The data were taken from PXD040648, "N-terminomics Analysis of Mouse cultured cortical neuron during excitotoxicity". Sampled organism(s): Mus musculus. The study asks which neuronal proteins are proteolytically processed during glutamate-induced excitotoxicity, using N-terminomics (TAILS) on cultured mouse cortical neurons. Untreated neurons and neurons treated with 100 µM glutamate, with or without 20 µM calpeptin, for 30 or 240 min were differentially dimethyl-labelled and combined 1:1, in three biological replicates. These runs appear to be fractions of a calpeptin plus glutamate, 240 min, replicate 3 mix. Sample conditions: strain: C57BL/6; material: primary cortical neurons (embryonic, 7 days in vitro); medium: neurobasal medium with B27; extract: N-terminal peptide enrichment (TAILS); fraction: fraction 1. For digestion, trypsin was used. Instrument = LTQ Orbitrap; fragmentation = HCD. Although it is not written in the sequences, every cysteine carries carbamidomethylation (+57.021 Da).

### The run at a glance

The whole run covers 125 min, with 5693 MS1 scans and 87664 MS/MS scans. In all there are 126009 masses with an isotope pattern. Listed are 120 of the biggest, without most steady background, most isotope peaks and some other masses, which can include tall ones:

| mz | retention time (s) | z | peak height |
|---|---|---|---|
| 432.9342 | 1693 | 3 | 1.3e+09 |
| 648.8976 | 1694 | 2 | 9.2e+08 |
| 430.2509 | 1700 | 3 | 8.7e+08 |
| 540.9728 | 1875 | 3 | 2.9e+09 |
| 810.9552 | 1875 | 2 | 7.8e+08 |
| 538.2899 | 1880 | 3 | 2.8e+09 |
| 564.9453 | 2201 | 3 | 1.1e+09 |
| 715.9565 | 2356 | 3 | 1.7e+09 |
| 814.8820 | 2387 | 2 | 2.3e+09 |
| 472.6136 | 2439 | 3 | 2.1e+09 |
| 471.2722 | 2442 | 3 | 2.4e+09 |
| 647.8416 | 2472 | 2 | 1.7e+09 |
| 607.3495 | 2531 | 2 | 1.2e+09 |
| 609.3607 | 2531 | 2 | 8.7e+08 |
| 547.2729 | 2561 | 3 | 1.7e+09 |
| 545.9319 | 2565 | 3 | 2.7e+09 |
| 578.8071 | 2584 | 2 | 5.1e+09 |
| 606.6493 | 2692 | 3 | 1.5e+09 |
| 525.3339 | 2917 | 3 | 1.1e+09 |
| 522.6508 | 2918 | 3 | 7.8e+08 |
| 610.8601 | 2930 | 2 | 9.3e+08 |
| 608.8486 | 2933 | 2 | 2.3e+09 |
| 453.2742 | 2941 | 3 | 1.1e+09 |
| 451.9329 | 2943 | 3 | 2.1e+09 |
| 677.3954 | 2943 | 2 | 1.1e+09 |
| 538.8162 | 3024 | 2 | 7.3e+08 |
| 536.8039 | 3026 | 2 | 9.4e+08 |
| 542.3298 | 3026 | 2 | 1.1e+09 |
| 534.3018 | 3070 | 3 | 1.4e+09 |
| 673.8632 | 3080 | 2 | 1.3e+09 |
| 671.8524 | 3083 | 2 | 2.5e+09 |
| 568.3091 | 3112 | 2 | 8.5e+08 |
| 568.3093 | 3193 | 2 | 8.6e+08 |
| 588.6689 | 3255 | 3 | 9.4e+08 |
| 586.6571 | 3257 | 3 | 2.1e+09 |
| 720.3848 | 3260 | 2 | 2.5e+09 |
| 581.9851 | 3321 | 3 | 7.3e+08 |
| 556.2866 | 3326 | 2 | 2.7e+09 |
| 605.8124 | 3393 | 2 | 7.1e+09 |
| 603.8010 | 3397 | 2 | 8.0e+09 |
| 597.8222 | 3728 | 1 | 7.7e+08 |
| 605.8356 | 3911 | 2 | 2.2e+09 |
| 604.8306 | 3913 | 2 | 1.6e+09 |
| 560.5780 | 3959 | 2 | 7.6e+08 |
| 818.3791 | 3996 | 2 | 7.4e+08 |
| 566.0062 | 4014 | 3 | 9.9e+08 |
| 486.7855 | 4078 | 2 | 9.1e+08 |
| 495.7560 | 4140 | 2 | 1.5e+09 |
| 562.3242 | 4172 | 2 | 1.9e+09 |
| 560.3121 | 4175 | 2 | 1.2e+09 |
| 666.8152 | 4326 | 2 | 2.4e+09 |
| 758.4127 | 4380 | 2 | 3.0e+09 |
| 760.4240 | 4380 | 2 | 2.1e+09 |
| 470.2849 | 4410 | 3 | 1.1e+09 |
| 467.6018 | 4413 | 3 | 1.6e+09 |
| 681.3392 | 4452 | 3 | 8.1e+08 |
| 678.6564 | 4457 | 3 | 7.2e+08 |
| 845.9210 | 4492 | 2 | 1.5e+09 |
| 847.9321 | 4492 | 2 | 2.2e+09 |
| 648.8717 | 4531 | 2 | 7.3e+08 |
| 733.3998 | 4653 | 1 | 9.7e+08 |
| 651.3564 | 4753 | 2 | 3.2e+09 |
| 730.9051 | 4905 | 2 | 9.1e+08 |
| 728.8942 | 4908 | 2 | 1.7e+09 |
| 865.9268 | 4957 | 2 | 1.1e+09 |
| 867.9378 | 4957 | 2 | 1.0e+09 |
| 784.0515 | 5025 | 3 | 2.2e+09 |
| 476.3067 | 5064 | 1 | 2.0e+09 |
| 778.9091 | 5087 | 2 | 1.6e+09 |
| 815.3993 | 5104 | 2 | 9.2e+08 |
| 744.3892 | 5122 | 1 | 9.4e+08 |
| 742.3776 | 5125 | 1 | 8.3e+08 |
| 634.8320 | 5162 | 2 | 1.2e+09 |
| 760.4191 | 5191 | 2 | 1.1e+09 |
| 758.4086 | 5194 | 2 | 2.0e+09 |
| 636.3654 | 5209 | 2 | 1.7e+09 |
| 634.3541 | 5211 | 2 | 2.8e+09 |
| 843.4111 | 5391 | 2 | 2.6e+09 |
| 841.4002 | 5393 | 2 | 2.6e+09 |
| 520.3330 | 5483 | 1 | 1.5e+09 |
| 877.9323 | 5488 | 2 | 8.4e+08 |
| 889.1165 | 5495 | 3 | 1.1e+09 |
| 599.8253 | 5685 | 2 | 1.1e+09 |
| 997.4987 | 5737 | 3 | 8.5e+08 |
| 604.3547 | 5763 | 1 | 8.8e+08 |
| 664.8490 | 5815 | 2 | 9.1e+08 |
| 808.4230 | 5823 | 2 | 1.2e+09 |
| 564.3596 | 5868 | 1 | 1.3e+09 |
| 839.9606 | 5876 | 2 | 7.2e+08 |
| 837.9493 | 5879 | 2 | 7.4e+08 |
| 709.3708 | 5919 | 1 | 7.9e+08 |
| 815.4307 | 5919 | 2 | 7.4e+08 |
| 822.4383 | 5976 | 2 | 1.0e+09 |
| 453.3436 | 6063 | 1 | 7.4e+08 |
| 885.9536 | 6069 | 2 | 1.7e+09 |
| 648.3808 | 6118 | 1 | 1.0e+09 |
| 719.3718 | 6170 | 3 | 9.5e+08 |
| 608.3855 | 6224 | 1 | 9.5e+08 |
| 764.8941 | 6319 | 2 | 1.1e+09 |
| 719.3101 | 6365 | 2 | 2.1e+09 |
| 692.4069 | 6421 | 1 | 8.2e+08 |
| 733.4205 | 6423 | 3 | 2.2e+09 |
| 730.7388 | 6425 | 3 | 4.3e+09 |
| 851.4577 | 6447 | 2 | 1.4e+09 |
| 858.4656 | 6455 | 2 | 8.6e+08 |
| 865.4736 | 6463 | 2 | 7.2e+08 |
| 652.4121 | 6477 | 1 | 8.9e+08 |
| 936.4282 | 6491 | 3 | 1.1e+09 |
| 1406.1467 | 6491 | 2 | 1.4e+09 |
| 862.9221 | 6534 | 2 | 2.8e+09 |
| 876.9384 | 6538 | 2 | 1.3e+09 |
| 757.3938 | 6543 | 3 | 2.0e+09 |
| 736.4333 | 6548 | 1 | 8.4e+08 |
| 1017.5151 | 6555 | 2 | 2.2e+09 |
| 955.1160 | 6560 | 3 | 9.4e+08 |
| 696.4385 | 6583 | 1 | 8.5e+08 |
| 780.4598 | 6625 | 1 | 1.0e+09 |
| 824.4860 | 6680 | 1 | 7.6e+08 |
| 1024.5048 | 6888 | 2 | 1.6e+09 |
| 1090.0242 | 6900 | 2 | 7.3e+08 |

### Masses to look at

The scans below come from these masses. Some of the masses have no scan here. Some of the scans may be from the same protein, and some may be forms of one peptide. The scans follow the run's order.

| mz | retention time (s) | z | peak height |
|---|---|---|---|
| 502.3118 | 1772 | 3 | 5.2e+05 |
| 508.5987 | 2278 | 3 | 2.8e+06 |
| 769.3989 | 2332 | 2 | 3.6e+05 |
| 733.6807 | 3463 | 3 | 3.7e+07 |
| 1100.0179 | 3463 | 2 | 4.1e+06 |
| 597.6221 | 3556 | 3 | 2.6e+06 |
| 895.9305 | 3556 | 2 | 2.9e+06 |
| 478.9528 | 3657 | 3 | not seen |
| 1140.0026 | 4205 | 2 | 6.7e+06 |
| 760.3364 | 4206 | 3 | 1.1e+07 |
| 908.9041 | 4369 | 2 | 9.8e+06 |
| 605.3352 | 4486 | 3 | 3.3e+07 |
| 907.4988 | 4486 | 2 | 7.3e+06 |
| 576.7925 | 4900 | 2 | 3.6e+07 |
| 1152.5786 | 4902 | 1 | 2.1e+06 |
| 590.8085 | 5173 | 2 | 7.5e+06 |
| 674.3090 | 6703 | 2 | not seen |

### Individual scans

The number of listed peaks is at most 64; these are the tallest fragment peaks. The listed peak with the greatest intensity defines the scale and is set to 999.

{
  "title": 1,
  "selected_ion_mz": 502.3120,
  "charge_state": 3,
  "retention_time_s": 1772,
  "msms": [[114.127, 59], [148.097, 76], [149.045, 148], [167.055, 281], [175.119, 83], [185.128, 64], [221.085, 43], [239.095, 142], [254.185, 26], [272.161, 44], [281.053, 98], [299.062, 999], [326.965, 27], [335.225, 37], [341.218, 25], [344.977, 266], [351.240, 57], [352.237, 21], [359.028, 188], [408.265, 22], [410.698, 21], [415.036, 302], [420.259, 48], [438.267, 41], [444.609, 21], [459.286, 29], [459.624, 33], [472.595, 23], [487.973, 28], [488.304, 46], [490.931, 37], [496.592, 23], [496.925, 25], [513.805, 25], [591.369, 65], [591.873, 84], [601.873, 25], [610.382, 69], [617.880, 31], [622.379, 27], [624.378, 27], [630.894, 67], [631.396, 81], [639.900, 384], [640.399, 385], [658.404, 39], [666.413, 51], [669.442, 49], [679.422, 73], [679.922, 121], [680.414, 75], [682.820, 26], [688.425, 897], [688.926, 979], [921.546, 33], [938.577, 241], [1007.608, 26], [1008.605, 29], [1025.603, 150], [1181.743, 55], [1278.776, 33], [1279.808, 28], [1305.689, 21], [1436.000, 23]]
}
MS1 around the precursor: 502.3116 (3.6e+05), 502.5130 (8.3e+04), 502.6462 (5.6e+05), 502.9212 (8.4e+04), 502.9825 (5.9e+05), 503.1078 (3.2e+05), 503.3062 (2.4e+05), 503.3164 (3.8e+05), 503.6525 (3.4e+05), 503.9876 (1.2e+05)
Top hit: [Dimethyl]-TPPK[Dimethyl]SPATPK[Dimethyl]QLR
Certainty: very likely
Annotated peaks: 175.119 = y1, 669.442 = y5, 335.225 = y5 2+, 938.577 = y8, 1025.603 = y9, 1181.743 = y10, 591.369 = y10 2+, 1278.776 = y11, 639.900 = y11 2+, 688.425 = y12 2+, 459.286 = y12 3+, 921.546 = y8-NH3, 1007.608 = y9-H2O, 630.894 = y11-H2O 2+, 631.396 = y11-NH3 2+, 679.422 = y12-H2O 2+, 679.922 = y12-NH3 2+, 341.218 = internal PK[Dimethyl]S, 351.240 = internal PPK[Dimethyl], 459.624 = y12 3+ 13C, 591.873 = y10 2+ 13C, 640.399 = y11 2+ 13C, 688.926 = y12 2+ 13C, 1008.605 = y9-H2O 13C

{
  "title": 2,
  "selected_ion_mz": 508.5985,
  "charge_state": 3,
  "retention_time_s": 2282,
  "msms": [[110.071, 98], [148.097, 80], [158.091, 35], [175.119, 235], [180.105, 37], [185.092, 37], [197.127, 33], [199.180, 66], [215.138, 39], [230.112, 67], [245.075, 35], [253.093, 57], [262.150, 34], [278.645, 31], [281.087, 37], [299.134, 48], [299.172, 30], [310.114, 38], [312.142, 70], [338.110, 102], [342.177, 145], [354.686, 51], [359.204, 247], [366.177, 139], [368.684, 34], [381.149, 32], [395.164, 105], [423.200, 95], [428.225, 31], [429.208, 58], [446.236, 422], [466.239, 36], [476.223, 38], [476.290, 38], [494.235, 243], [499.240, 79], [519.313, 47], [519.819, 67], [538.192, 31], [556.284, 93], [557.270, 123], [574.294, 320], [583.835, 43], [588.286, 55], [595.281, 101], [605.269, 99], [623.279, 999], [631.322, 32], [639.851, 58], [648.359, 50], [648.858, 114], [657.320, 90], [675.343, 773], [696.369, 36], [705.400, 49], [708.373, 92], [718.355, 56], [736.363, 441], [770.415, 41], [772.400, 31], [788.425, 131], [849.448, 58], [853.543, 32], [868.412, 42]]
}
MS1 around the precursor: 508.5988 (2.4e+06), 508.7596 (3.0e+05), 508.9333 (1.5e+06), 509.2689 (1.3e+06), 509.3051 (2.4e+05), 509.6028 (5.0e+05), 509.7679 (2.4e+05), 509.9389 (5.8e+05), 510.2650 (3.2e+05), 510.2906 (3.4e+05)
Top hit: not identified

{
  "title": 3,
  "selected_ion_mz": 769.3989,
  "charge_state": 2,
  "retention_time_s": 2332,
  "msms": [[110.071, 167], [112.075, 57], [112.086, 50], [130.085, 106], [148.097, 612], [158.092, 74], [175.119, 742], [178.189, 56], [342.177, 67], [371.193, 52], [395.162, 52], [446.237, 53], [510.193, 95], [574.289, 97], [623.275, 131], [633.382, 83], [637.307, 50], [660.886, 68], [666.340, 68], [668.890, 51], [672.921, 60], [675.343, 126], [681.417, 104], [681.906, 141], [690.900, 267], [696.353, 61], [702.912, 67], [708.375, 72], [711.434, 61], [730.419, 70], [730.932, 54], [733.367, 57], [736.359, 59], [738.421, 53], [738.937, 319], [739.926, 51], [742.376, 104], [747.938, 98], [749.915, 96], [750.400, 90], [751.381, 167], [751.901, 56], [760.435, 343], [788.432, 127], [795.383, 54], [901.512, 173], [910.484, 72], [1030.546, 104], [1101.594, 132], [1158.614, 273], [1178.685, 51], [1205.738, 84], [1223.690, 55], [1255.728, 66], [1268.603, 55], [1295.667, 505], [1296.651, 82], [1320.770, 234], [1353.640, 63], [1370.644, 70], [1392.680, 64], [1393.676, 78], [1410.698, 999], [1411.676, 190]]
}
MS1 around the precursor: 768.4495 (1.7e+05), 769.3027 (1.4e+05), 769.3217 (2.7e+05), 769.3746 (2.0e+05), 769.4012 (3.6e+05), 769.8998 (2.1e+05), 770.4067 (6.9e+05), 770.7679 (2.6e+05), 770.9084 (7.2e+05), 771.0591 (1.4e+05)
Top hit: [Dimethyl]-VDHGAEIITQSPSR
Certainty: very likely
Annotated peaks: 175.119 = y1, 446.237 = y4, 574.289 = y5, 675.343 = y6, 788.432 = y7, 901.512 = y8, 1030.546 = y9, 1101.594 = y10, 1158.614 = y11, 1295.667 = y12, 1410.698 = y13, 158.092 = y1-NH3, 342.177 = y3-NH3, 1392.680 = y13-H2O, 1393.676 = y13-NH3, 371.193 = internal GAEI, 110.071 = Imm-H, 112.086 = Imm-R-NH3

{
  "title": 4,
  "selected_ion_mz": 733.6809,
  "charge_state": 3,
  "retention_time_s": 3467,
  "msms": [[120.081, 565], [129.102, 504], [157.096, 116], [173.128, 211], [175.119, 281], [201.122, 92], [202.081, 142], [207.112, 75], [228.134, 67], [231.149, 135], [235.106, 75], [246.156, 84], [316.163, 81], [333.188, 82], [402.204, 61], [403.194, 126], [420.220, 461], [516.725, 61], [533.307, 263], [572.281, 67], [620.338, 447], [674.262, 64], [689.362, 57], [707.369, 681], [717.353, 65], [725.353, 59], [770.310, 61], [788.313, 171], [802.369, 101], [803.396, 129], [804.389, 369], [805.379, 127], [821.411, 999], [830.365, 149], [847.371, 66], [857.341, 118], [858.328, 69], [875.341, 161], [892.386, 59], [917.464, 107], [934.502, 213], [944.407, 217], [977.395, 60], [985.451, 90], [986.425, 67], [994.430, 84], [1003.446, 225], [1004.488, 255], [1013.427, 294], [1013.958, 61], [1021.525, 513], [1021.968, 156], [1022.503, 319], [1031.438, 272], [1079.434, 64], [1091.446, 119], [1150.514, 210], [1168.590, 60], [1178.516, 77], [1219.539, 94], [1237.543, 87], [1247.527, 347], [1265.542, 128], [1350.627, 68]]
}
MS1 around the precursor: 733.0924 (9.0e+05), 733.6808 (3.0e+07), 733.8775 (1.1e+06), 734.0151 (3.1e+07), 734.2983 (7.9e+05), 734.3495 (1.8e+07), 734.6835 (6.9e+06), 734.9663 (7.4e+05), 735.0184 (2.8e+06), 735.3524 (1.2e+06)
Top hit: GVSGDREENSFSLNSSISSAR
Certainty: near certain
Annotated peaks: 175.119 = y1, 246.156 = y2, 333.188 = y3, 420.220 = y4, 533.307 = y5, 620.338 = y6, 707.369 = y7, 821.411 = y8, 934.502 = y9, 1021.525 = y10, 1168.590 = y11, 1021.968 = y19 2+, 157.096 = b2, 572.281 = b6, 830.365 = b8, 944.407 = b9, 1031.438 = b10, 1178.516 = b11, 1265.542 = b12, 316.163 = y3-NH3, 402.204 = y4-H2O, 403.194 = y4-NH3, 689.362 = y7-H2O, 803.396 = y8-H2O, 804.389 = y8-NH3, 917.464 = y9-NH3, 1004.488 = y10-NH3, 805.379 = y15-H2O 2+, 1013.427 = b10-H2O, 1247.527 = b12-H2O, 129.102 = a2, 802.369 = a8, 1003.446 = a10, 1150.514 = a11, 1237.543 = a12, 173.128 = internal SL-CO, 201.122 = internal SL, 202.081 = internal NS, 207.112 = internal SF-CO, 228.134 = internal LN, 235.106 = internal SF, 120.081 = Imm-F

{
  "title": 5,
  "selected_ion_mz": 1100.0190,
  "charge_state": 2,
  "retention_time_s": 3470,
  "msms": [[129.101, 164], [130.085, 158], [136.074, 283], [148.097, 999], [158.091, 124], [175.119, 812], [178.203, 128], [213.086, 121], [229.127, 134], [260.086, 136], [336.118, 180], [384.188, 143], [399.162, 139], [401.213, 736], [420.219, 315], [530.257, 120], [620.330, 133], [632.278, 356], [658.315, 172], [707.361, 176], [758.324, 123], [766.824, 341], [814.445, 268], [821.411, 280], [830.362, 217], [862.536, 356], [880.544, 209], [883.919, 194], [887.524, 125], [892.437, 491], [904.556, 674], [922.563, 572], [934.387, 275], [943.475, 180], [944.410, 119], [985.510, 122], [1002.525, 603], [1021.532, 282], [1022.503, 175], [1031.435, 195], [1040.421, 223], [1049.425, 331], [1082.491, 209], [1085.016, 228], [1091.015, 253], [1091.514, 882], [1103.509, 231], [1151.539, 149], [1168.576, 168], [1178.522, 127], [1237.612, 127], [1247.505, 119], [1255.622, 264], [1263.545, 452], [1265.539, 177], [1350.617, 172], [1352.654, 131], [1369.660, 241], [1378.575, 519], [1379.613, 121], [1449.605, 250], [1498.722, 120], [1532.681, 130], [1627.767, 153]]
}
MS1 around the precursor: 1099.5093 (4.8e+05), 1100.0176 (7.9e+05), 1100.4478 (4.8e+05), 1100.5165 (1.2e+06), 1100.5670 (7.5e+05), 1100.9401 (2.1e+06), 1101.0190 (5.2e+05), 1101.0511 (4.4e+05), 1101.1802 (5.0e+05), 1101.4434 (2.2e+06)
The same neutral mass as scan 4, at another charge and at about the same time. Recurring here: scan 4's b12, y1, y4, y6, y7, y8, y10 and y11.
Top hit: GVSGDREENSFSLNSSISSAR
Certainty: near certain
Annotated peaks: 175.119 = y1, 420.219 = y4, 620.330 = y6, 707.361 = y7, 821.411 = y8, 1021.532 = y10, 1168.576 = y11, 1255.622 = y12, 1369.660 = y13, 1498.722 = y14, 1627.767 = y15, 892.437 = y16 2+, 830.362 = b8, 944.410 = b9, 1031.435 = b10, 1178.522 = b11, 1265.539 = b12, 158.091 = y1-NH3, 229.127 = y2-NH3, 1237.612 = y12-H2O, 1352.654 = y13-NH3, 883.919 = y16-NH3 2+, 1247.505 = b12-H2O, 129.101 = a2, 1091.015 = precursor-H2O 2+, 1091.514 = precursor-NH3 2+, 260.086 = internal SGD

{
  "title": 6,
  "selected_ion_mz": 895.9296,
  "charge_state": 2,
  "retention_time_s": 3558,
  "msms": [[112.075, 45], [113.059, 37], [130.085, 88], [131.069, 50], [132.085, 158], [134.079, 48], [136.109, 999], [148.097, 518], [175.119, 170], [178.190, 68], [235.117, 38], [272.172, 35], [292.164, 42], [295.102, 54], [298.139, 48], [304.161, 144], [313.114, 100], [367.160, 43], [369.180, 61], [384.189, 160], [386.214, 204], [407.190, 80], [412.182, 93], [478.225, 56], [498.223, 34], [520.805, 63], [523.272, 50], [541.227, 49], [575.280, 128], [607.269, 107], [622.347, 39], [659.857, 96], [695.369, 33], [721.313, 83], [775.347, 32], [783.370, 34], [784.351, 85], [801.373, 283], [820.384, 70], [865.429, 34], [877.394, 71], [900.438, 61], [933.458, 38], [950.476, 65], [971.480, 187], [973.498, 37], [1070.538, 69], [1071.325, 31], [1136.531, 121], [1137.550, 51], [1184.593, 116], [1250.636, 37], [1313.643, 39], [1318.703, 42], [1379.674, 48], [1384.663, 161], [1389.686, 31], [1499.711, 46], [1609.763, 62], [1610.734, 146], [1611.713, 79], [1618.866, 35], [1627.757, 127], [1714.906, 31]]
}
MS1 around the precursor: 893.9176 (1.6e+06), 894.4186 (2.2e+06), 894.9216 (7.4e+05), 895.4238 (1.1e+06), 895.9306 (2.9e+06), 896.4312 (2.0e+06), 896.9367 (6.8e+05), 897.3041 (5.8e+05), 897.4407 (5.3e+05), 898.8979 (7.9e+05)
Top hit: [Dimethyl:2H(4)]-MQDAENVAVPEAAEER
Certainty: very likely
Annotated peaks: 175.119 = y1, 304.161 = y2, 575.280 = y5, 801.373 = y7, 900.438 = y8, 971.480 = y9, 1070.538 = y10, 1184.593 = y11, 1313.643 = y12, 1384.663 = y13, 1499.711 = y14, 1627.757 = y15, 292.164 = b2, 407.190 = b3, 478.225 = b4, 607.269 = b5, 721.313 = b6, 820.384 = b7, 783.370 = y7-H2O, 784.351 = y7-NH3, 1609.763 = y15-H2O, 1610.734 = y15-NH3, 136.109 = a1, 298.139 = internal PEA, 369.180 = internal PEAA, 498.223 = internal PEAAE

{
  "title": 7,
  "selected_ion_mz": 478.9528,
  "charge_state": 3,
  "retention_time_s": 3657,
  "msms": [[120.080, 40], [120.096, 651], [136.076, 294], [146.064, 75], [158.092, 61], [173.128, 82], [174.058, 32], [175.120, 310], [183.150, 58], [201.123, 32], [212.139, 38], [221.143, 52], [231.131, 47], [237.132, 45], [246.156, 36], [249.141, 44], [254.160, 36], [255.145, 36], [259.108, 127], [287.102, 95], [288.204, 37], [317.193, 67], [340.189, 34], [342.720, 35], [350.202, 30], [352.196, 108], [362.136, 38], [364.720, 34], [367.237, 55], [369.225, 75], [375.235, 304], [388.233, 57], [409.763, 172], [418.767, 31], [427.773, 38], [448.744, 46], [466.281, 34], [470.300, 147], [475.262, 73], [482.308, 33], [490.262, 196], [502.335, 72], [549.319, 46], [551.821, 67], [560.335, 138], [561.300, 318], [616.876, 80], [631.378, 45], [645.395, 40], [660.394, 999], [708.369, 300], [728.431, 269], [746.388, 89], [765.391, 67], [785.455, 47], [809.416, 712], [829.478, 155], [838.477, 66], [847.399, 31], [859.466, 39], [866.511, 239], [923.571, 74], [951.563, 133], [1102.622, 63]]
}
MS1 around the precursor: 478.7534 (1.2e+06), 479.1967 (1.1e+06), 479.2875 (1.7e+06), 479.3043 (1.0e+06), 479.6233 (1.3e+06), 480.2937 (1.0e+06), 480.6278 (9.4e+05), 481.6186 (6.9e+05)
Top hit: [Dimethyl]-SSLPRPSSILPPR
Certainty: very likely
Annotated peaks: 175.120 = y1, 369.225 = y3, 482.308 = y4, 866.511 = y8, 560.335 = y10 2+, 616.876 = y11 2+, 660.394 = y12 2+, 158.092 = y1-NH3, 254.160 = y2-H2O, 255.145 = y2-NH3, 352.196 = y3-NH3, 551.821 = y10-NH3 2+

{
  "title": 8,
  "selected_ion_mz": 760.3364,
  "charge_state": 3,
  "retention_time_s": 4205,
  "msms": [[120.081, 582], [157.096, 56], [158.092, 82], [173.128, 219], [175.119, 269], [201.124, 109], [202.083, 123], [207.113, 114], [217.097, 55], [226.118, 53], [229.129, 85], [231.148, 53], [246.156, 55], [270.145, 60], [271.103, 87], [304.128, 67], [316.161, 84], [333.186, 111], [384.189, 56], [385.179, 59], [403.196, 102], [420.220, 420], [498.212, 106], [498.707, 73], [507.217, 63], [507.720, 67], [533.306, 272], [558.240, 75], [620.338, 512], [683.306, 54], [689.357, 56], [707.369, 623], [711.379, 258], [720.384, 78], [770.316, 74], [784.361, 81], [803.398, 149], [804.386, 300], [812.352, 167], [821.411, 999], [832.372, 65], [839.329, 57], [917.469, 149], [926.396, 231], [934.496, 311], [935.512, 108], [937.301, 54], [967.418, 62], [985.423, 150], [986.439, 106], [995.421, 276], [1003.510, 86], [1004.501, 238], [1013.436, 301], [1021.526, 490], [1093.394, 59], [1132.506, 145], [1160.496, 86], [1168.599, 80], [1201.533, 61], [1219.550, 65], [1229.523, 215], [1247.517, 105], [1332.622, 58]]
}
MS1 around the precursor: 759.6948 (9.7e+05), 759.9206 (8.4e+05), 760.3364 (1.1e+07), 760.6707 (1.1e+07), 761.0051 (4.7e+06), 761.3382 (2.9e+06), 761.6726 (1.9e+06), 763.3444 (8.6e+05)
Against scan 5, the neutral mass is about 79.96 Da heavier. Shared peaks include that scan's y1, y4, y6, y7, y8, y10 and y11.
Top hit: GVS[Phospho]GDREENSFSLNSSISSAR
Certainty: very likely
Annotated peaks: 175.119 = y1, 246.156 = y2, 333.186 = y3, 420.220 = y4, 533.306 = y5, 620.338 = y6, 707.369 = y7, 821.411 = y8, 934.496 = y9, 1021.526 = y10, 1168.599 = y11, 157.096 = b2, 158.092 = y1-NH3, 229.129 = y2-NH3, 316.161 = y3-NH3, 403.196 = y4-NH3, 689.357 = y7-H2O, 803.398 = y8-H2O, 804.386 = y8-NH3, 917.469 = y9-NH3, 1003.510 = y10-H2O, 1004.501 = y10-NH3, 226.118 = b3-H3PO4, 683.306 = b7-H3PO4, 812.352 = b8-H3PO4, 926.396 = b9-H3PO4, 1013.436 = b10-H3PO4, 1093.394 = b10-H2O, 507.217 = b10-H3PO4 2+, 1160.496 = b11-H3PO4, 173.128 = internal SL-CO, 201.124 = internal SL, 202.083 = internal NS, 120.081 = Imm-F, 507.720 = b10-H3PO4 2+ 13C

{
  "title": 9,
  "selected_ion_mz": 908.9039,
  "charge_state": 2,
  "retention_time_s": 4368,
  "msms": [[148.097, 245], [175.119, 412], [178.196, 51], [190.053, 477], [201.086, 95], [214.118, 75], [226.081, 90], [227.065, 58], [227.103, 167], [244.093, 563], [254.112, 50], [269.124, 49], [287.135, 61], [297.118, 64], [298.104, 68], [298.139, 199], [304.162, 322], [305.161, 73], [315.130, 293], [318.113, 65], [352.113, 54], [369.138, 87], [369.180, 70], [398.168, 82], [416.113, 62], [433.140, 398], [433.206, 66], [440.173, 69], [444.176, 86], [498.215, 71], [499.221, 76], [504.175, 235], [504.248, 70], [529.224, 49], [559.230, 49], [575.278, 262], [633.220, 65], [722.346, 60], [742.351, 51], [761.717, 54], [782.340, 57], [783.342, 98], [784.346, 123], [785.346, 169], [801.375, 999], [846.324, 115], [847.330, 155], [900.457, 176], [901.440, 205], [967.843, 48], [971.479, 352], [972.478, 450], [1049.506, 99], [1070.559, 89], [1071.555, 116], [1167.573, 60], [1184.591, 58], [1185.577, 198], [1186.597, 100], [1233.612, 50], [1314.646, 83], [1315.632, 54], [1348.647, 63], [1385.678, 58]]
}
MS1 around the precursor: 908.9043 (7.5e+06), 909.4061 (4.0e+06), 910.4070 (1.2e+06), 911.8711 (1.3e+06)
Relative to scan 6, this peptide measures about 25.95 Da heavier. Shared peaks include that scan's y1, y2, y5, y7, y9, y10 and y11. Shifted by that mass: that scan's b2 to 318.113, b3 to 433.140, b4 to 504.175, b5 to 633.220, b7 to 846.324.
Top hit: [Acetyl]-M[Oxidation]QDAENVAVPEAAEER
Certainty: near certain
Annotated peaks: 175.119 = y1, 304.162 = y2, 433.206 = y3, 504.248 = y4, 575.278 = y5, 801.375 = y7, 971.479 = y9, 1070.559 = y10, 1184.591 = y11, 190.053 = b1, 318.113 = b2, 433.140 = b3, 504.175 = b4, 633.220 = b5, 846.324 = b7, 287.135 = y2-NH3, 784.346 = y7-NH3, 1167.573 = y11-NH3, 254.112 = b2-CH4SO, 369.138 = b3-CH4SO, 416.113 = b3-NH3, 201.086 = internal AE, 214.118 = internal NV, 227.103 = internal PE, 244.093 = internal QD, 298.139 = internal PEA, 315.130 = internal QDA, 369.180 = internal PEAA, 444.176 = internal QDAE, 1071.555 = y10 13C

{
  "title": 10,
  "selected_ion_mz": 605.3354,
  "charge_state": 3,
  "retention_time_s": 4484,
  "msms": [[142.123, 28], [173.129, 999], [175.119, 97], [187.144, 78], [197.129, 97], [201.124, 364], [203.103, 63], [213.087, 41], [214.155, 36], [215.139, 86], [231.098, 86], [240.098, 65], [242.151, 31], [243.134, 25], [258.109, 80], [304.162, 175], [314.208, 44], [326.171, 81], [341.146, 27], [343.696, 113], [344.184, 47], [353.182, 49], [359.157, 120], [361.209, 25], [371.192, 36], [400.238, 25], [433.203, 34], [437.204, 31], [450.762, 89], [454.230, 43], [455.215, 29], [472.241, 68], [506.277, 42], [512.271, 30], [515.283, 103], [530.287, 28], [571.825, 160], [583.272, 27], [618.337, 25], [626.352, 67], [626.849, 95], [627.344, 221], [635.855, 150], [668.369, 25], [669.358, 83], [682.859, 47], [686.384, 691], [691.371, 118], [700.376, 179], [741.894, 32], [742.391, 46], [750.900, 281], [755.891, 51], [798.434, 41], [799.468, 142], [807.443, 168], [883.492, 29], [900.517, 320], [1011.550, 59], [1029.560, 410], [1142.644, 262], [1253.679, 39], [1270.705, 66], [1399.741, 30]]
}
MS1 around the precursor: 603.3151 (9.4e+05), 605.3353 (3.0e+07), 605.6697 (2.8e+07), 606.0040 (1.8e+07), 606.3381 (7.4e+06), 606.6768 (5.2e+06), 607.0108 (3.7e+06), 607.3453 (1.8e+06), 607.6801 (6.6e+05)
Top hit: SILTEQLETIPK[Dimethyl]EER
Certainty: very likely
Annotated peaks: 175.119 = y1, 304.162 = y2, 433.203 = y3, 686.384 = y5, 343.696 = y5 2+, 799.468 = y6, 400.238 = y6 2+, 900.517 = y7, 450.762 = y7 2+, 1029.560 = y8, 515.283 = y8 2+, 1142.644 = y9, 571.825 = y9 2+, 1270.705 = y10, 635.855 = y10 2+, 1399.741 = y11, 700.376 = y11 2+, 750.900 = y12 2+, 807.443 = y13 2+, 201.124 = b2, 314.208 = b3, 668.369 = y5-H2O, 669.358 = y5-NH3, 883.492 = y7-NH3, 1011.550 = y8-H2O, 506.277 = y8-H2O 2+, 1253.679 = y10-NH3, 626.849 = y10-H2O 2+, 627.344 = y10-NH3 2+, 691.371 = y11-H2O 2+, 741.894 = y12-H2O 2+, 742.391 = y12-NH3 2+, 798.434 = y13-H2O 2+, 173.129 = a2, 187.144 = internal LT-CO, 197.129 = internal LT-H2O, 203.103 = internal TE-CO, 213.087 = internal TE-H2O, 214.155 = internal QL-CO, 215.139 = internal LT, 231.098 = internal TE, 240.098 = internal EQ-H2O, 242.151 = internal QL, 243.134 = internal LE, 258.109 = internal EQ, 326.171 = internal LTE-H2O, 341.146 = internal TEQ-H2O, 344.184 = internal LTE, 353.182 = internal EQL-H2O, 359.157 = internal TEQ, 371.192 = internal EQL, 472.241 = internal LTEQ, 512.271 = internal PK[Dimethyl]EE

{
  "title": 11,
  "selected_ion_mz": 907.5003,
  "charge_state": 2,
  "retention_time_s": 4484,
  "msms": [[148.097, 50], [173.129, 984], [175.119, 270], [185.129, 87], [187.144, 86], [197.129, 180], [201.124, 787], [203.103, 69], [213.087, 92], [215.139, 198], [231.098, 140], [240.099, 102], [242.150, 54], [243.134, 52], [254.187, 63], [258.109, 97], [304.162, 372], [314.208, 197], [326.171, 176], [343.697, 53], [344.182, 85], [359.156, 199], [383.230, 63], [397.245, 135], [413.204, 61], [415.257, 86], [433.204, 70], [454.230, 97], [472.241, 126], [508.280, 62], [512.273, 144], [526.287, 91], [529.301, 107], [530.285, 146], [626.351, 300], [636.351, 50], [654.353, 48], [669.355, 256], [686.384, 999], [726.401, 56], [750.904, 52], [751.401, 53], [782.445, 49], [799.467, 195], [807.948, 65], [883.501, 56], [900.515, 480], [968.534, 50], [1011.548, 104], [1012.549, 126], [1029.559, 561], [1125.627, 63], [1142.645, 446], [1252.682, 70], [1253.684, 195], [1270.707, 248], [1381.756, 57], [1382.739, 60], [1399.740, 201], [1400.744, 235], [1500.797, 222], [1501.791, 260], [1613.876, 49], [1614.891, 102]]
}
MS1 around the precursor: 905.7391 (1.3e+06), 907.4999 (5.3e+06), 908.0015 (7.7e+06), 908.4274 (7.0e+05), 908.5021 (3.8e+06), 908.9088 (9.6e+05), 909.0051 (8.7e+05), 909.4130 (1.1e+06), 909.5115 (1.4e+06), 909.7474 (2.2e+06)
The same neutral mass as scan 10, at another charge and at about the same time. Shared peaks include scan 10's y5, y6, y7, y8, y9, y10, y11 and y12 2+.
Top hit: SILTEQLETIPK[Dimethyl]EER
Certainty: very likely
Annotated peaks: 175.119 = y1, 304.162 = y2, 433.204 = y3, 686.384 = y5, 799.467 = y6, 900.515 = y7, 1029.559 = y8, 1142.645 = y9, 1270.707 = y10, 1399.740 = y11, 1500.797 = y12, 750.904 = y12 2+, 1613.876 = y13, 201.124 = b2, 314.208 = b3, 415.257 = b4, 669.355 = y5-NH3, 782.445 = y6-NH3, 1011.548 = y8-H2O, 1125.627 = y9-NH3, 1252.682 = y10-H2O, 1253.684 = y10-NH3, 397.245 = b4-H2O, 526.287 = b5-H2O, 654.353 = b6-H2O, 173.129 = a2, 187.144 = internal LT-CO, 197.129 = internal LT-H2O, 203.103 = internal TE-CO, 213.087 = internal TE-H2O, 215.139 = internal LT, 231.098 = internal TE, 240.099 = internal EQ-H2O, 242.150 = internal QL, 243.134 = internal LE, 254.187 = internal PK[Dimethyl], 258.109 = internal EQ, 326.171 = internal LTE-H2O, 344.182 = internal LTE, 359.156 = internal TEQ, 383.230 = internal PK[Dimethyl]E, 472.241 = internal LTEQ, 512.273 = internal PK[Dimethyl]EE, 751.401 = y12 2+ 13C, 1012.549 = y8-H2O 13C, 1400.744 = y11 13C, 1501.791 = y12 13C

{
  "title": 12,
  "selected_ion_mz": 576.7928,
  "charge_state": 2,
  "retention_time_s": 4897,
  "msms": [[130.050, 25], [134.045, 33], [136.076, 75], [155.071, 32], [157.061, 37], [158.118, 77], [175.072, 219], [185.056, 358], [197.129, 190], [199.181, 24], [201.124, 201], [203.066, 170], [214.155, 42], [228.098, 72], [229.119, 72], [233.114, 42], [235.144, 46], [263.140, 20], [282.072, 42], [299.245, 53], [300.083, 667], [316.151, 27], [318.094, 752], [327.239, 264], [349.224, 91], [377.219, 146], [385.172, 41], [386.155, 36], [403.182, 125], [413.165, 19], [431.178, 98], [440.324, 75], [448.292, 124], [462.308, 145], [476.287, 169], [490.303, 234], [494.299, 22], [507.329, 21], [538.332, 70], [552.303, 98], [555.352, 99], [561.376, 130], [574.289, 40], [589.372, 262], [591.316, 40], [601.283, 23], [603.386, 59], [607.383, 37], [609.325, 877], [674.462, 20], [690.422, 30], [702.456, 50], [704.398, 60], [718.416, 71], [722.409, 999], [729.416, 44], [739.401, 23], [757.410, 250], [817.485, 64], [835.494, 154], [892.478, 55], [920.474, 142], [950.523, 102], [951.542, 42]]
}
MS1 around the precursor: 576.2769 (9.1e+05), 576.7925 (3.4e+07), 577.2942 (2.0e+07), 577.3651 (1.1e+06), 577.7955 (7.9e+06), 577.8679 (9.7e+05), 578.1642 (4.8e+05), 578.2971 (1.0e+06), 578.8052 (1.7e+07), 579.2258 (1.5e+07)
Top hit: DSDILGK[Dimethyl]YVD
Certainty: very likely
Annotated peaks: 134.045 = y1, 233.114 = y2, 552.303 = y4, 609.325 = y5, 722.409 = y6, 835.494 = y7, 950.523 = y8, 203.066 = b2, 318.094 = b3, 431.178 = b4, 601.283 = b6, 757.410 = b7, 920.474 = b8, 591.316 = y5-H2O, 704.398 = y6-H2O, 817.485 = y7-H2O, 185.056 = b2-H2O, 300.083 = b3-H2O, 413.165 = b4-H2O, 739.401 = b7-H2O, 175.072 = a2, 403.182 = a4, 729.416 = a7, 892.478 = a8, 201.124 = internal DI-CO, 214.155 = internal GK[Dimethyl], 229.119 = internal DI, 235.144 = internal YV-CO, 263.140 = internal YV, 316.151 = internal SDI, 327.239 = internal LGK[Dimethyl], 377.219 = internal GK[Dimethyl]Y, 440.324 = internal ILGK[Dimethyl], 476.287 = internal GK[Dimethyl]YV, 490.303 = internal LGK[Dimethyl]Y, 136.076 = Imm-Y

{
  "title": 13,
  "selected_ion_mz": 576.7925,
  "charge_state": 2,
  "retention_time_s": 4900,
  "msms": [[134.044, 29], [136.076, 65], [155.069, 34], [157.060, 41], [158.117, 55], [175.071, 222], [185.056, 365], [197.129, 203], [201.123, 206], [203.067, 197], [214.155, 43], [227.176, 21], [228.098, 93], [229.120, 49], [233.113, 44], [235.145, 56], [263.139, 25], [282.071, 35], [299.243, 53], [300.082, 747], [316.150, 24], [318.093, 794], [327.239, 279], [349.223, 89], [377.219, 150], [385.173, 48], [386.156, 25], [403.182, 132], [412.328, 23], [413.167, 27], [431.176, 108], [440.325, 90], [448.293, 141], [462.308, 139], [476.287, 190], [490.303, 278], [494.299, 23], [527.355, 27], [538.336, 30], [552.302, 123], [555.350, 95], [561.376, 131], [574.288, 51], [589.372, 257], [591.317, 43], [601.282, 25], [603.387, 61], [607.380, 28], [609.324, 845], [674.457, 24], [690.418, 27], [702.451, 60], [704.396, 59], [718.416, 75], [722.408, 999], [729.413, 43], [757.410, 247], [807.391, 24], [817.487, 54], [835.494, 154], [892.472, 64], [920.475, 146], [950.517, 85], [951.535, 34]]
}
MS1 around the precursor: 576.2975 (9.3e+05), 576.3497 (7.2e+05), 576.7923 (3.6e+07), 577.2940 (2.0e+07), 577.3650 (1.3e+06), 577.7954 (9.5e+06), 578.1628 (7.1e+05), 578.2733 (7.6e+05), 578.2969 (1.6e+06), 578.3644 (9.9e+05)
The same precursor as scan 12 and at about the same time. The peaks in common include that scan's b8, y1, y2, y4, y5, y6, y7 and y8.
Top hit: DSDILGK[Dimethyl]YVD
Certainty: very likely
Annotated peaks: 134.044 = y1, 233.113 = y2, 552.302 = y4, 609.324 = y5, 722.408 = y6, 835.494 = y7, 950.517 = y8, 203.067 = b2, 318.093 = b3, 431.176 = b4, 601.282 = b6, 757.410 = b7, 920.475 = b8, 591.317 = y5-H2O, 704.396 = y6-H2O, 817.487 = y7-H2O, 185.056 = b2-H2O, 300.082 = b3-H2O, 413.167 = b4-H2O, 175.071 = a2, 403.182 = a4, 729.413 = a7, 892.472 = a8, 201.123 = internal DI-CO, 214.155 = internal GK[Dimethyl], 227.176 = internal IL, 229.120 = internal DI, 235.145 = internal YV-CO, 263.139 = internal YV, 316.150 = internal SDI, 327.239 = internal LGK[Dimethyl], 377.219 = internal GK[Dimethyl]Y, 440.325 = internal ILGK[Dimethyl], 476.287 = internal GK[Dimethyl]YV, 490.303 = internal LGK[Dimethyl]Y, 136.076 = Imm-Y

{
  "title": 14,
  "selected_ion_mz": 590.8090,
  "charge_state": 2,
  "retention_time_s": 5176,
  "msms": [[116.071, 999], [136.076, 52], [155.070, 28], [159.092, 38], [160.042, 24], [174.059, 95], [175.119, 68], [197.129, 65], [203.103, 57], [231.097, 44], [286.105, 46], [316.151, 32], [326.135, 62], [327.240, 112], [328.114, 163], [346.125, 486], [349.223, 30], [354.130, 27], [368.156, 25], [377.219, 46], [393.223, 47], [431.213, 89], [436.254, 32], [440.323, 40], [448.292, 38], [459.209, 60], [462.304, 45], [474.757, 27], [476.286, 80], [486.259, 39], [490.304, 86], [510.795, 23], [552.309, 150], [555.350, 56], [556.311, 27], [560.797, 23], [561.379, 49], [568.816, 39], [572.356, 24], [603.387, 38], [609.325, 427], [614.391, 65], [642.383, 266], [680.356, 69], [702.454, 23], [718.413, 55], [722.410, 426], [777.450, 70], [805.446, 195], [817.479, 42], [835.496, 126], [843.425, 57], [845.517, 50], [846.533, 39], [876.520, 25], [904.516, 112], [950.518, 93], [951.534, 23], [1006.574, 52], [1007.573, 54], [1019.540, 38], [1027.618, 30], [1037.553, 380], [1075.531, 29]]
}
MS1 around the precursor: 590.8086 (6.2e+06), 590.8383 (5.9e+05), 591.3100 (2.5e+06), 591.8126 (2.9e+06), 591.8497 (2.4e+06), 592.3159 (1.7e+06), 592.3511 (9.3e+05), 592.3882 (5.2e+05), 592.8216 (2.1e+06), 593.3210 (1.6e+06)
Compared with scan 12, this peptide measures about 28.03 Da heavier. The peaks in common include scan 12's y4, y5, y6, y7 and y8. Shifted by that mass: that scan's b2 to 231.097, b3 to 346.125, b4 to 459.209.
Top hit: [Dimethyl]-DSDILGK[Dimethyl]YVD
Certainty: very likely
Annotated peaks: 552.309 = y4, 609.325 = y5, 722.410 = y6, 835.496 = y7, 950.518 = y8, 1037.553 = y9, 231.097 = b2, 346.125 = b3, 459.209 = b4, 393.223 = b7 2+, 474.757 = b8 2+, 817.479 = y7-H2O, 1019.540 = y9-H2O, 328.114 = b3-H2O, 116.071 = a1, 203.103 = a2, 431.213 = a4, 316.151 = internal SDI, 327.240 = internal LGK[Dimethyl], 377.219 = internal GK[Dimethyl]Y, 440.323 = internal ILGK[Dimethyl], 476.286 = internal GK[Dimethyl]YV, 490.304 = internal LGK[Dimethyl]Y, 136.076 = Imm-Y

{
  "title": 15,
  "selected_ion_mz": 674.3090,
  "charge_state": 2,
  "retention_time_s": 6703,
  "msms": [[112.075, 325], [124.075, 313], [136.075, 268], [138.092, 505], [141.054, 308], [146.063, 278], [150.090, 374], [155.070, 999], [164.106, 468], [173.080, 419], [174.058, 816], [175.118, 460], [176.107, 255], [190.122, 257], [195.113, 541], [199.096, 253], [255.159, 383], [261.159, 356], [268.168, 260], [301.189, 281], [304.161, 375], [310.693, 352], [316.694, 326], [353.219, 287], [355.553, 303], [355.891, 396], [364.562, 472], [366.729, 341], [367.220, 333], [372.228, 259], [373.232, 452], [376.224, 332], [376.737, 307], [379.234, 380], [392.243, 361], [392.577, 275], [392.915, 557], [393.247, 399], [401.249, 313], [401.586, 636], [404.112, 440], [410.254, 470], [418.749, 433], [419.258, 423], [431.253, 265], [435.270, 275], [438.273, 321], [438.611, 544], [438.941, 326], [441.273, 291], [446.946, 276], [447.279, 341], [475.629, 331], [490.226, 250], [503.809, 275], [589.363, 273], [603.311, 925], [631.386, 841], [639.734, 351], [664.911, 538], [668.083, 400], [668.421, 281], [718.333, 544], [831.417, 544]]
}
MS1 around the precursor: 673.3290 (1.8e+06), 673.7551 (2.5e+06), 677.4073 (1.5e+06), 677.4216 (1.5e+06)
Top hit: [Acetyl]-MDDLLDLGEER
Certainty: near certain
Annotated peaks: 175.118 = y1, 304.161 = y2, 490.226 = y4, 603.311 = y5, 718.333 = y6, 831.417 = y7, 174.058 = b1, 404.112 = b3, 146.063 = a1

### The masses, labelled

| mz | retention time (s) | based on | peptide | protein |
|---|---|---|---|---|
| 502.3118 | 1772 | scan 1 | [Dimethyl]-TPPK[Dimethyl]SPATPK[Dimethyl]QLR | Map2 |
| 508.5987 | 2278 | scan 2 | unassigned | - |
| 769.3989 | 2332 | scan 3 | [Dimethyl]-VDHGAEIITQSPSR | Map2 |
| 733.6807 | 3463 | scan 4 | GVSGDREENSFSLNSSISSAR | Map2 |
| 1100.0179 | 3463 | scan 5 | GVSGDREENSFSLNSSISSAR | Map2 |
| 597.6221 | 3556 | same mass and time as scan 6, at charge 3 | [Dimethyl:2H(4)]-MQDAENVAVPEAAEER | Eif3b |
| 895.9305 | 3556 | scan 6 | [Dimethyl:2H(4)]-MQDAENVAVPEAAEER | Eif3b |
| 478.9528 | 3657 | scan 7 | [Dimethyl]-SSLPRPSSILPPR | Map2 |
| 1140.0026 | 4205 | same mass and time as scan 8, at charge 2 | GVS[Phospho]GDREENSFSLNSSISSAR | Map2 |
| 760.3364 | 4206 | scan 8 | GVS[Phospho]GDREENSFSLNSSISSAR | Map2 |
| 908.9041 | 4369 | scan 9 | [Acetyl]-M[Oxidation]QDAENVAVPEAAEER | Eif3b |
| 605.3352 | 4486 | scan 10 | SILTEQLETIPK[Dimethyl]EER | Map2 |
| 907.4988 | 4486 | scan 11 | SILTEQLETIPK[Dimethyl]EER | Map2 |
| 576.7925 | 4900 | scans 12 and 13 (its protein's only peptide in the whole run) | DSDILGK[Dimethyl]YVD | Hspe1 (rests on one peptide) |
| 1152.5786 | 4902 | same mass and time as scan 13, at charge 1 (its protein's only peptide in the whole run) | DSDILGK[Dimethyl]YVD | Hspe1 (rests on one peptide) |
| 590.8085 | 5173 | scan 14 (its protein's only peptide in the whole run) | [Dimethyl]-DSDILGK[Dimethyl]YVD | Hspe1 (rests on one peptide) |
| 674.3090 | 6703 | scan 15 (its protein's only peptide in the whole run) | [Acetyl]-MDDLLDLGEER | Ift43 (rests on one peptide) |

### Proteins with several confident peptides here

- Scans 1, 3, 4, 5, 7, 8, 10 and 11: 5 peptides of Microtubule-associated protein 2 (Map2, P20357). These scans cover residues 1403-1417, 1544-1556, 1558-1578, 1650-1662 and 1773-1786 of its 1828 residues.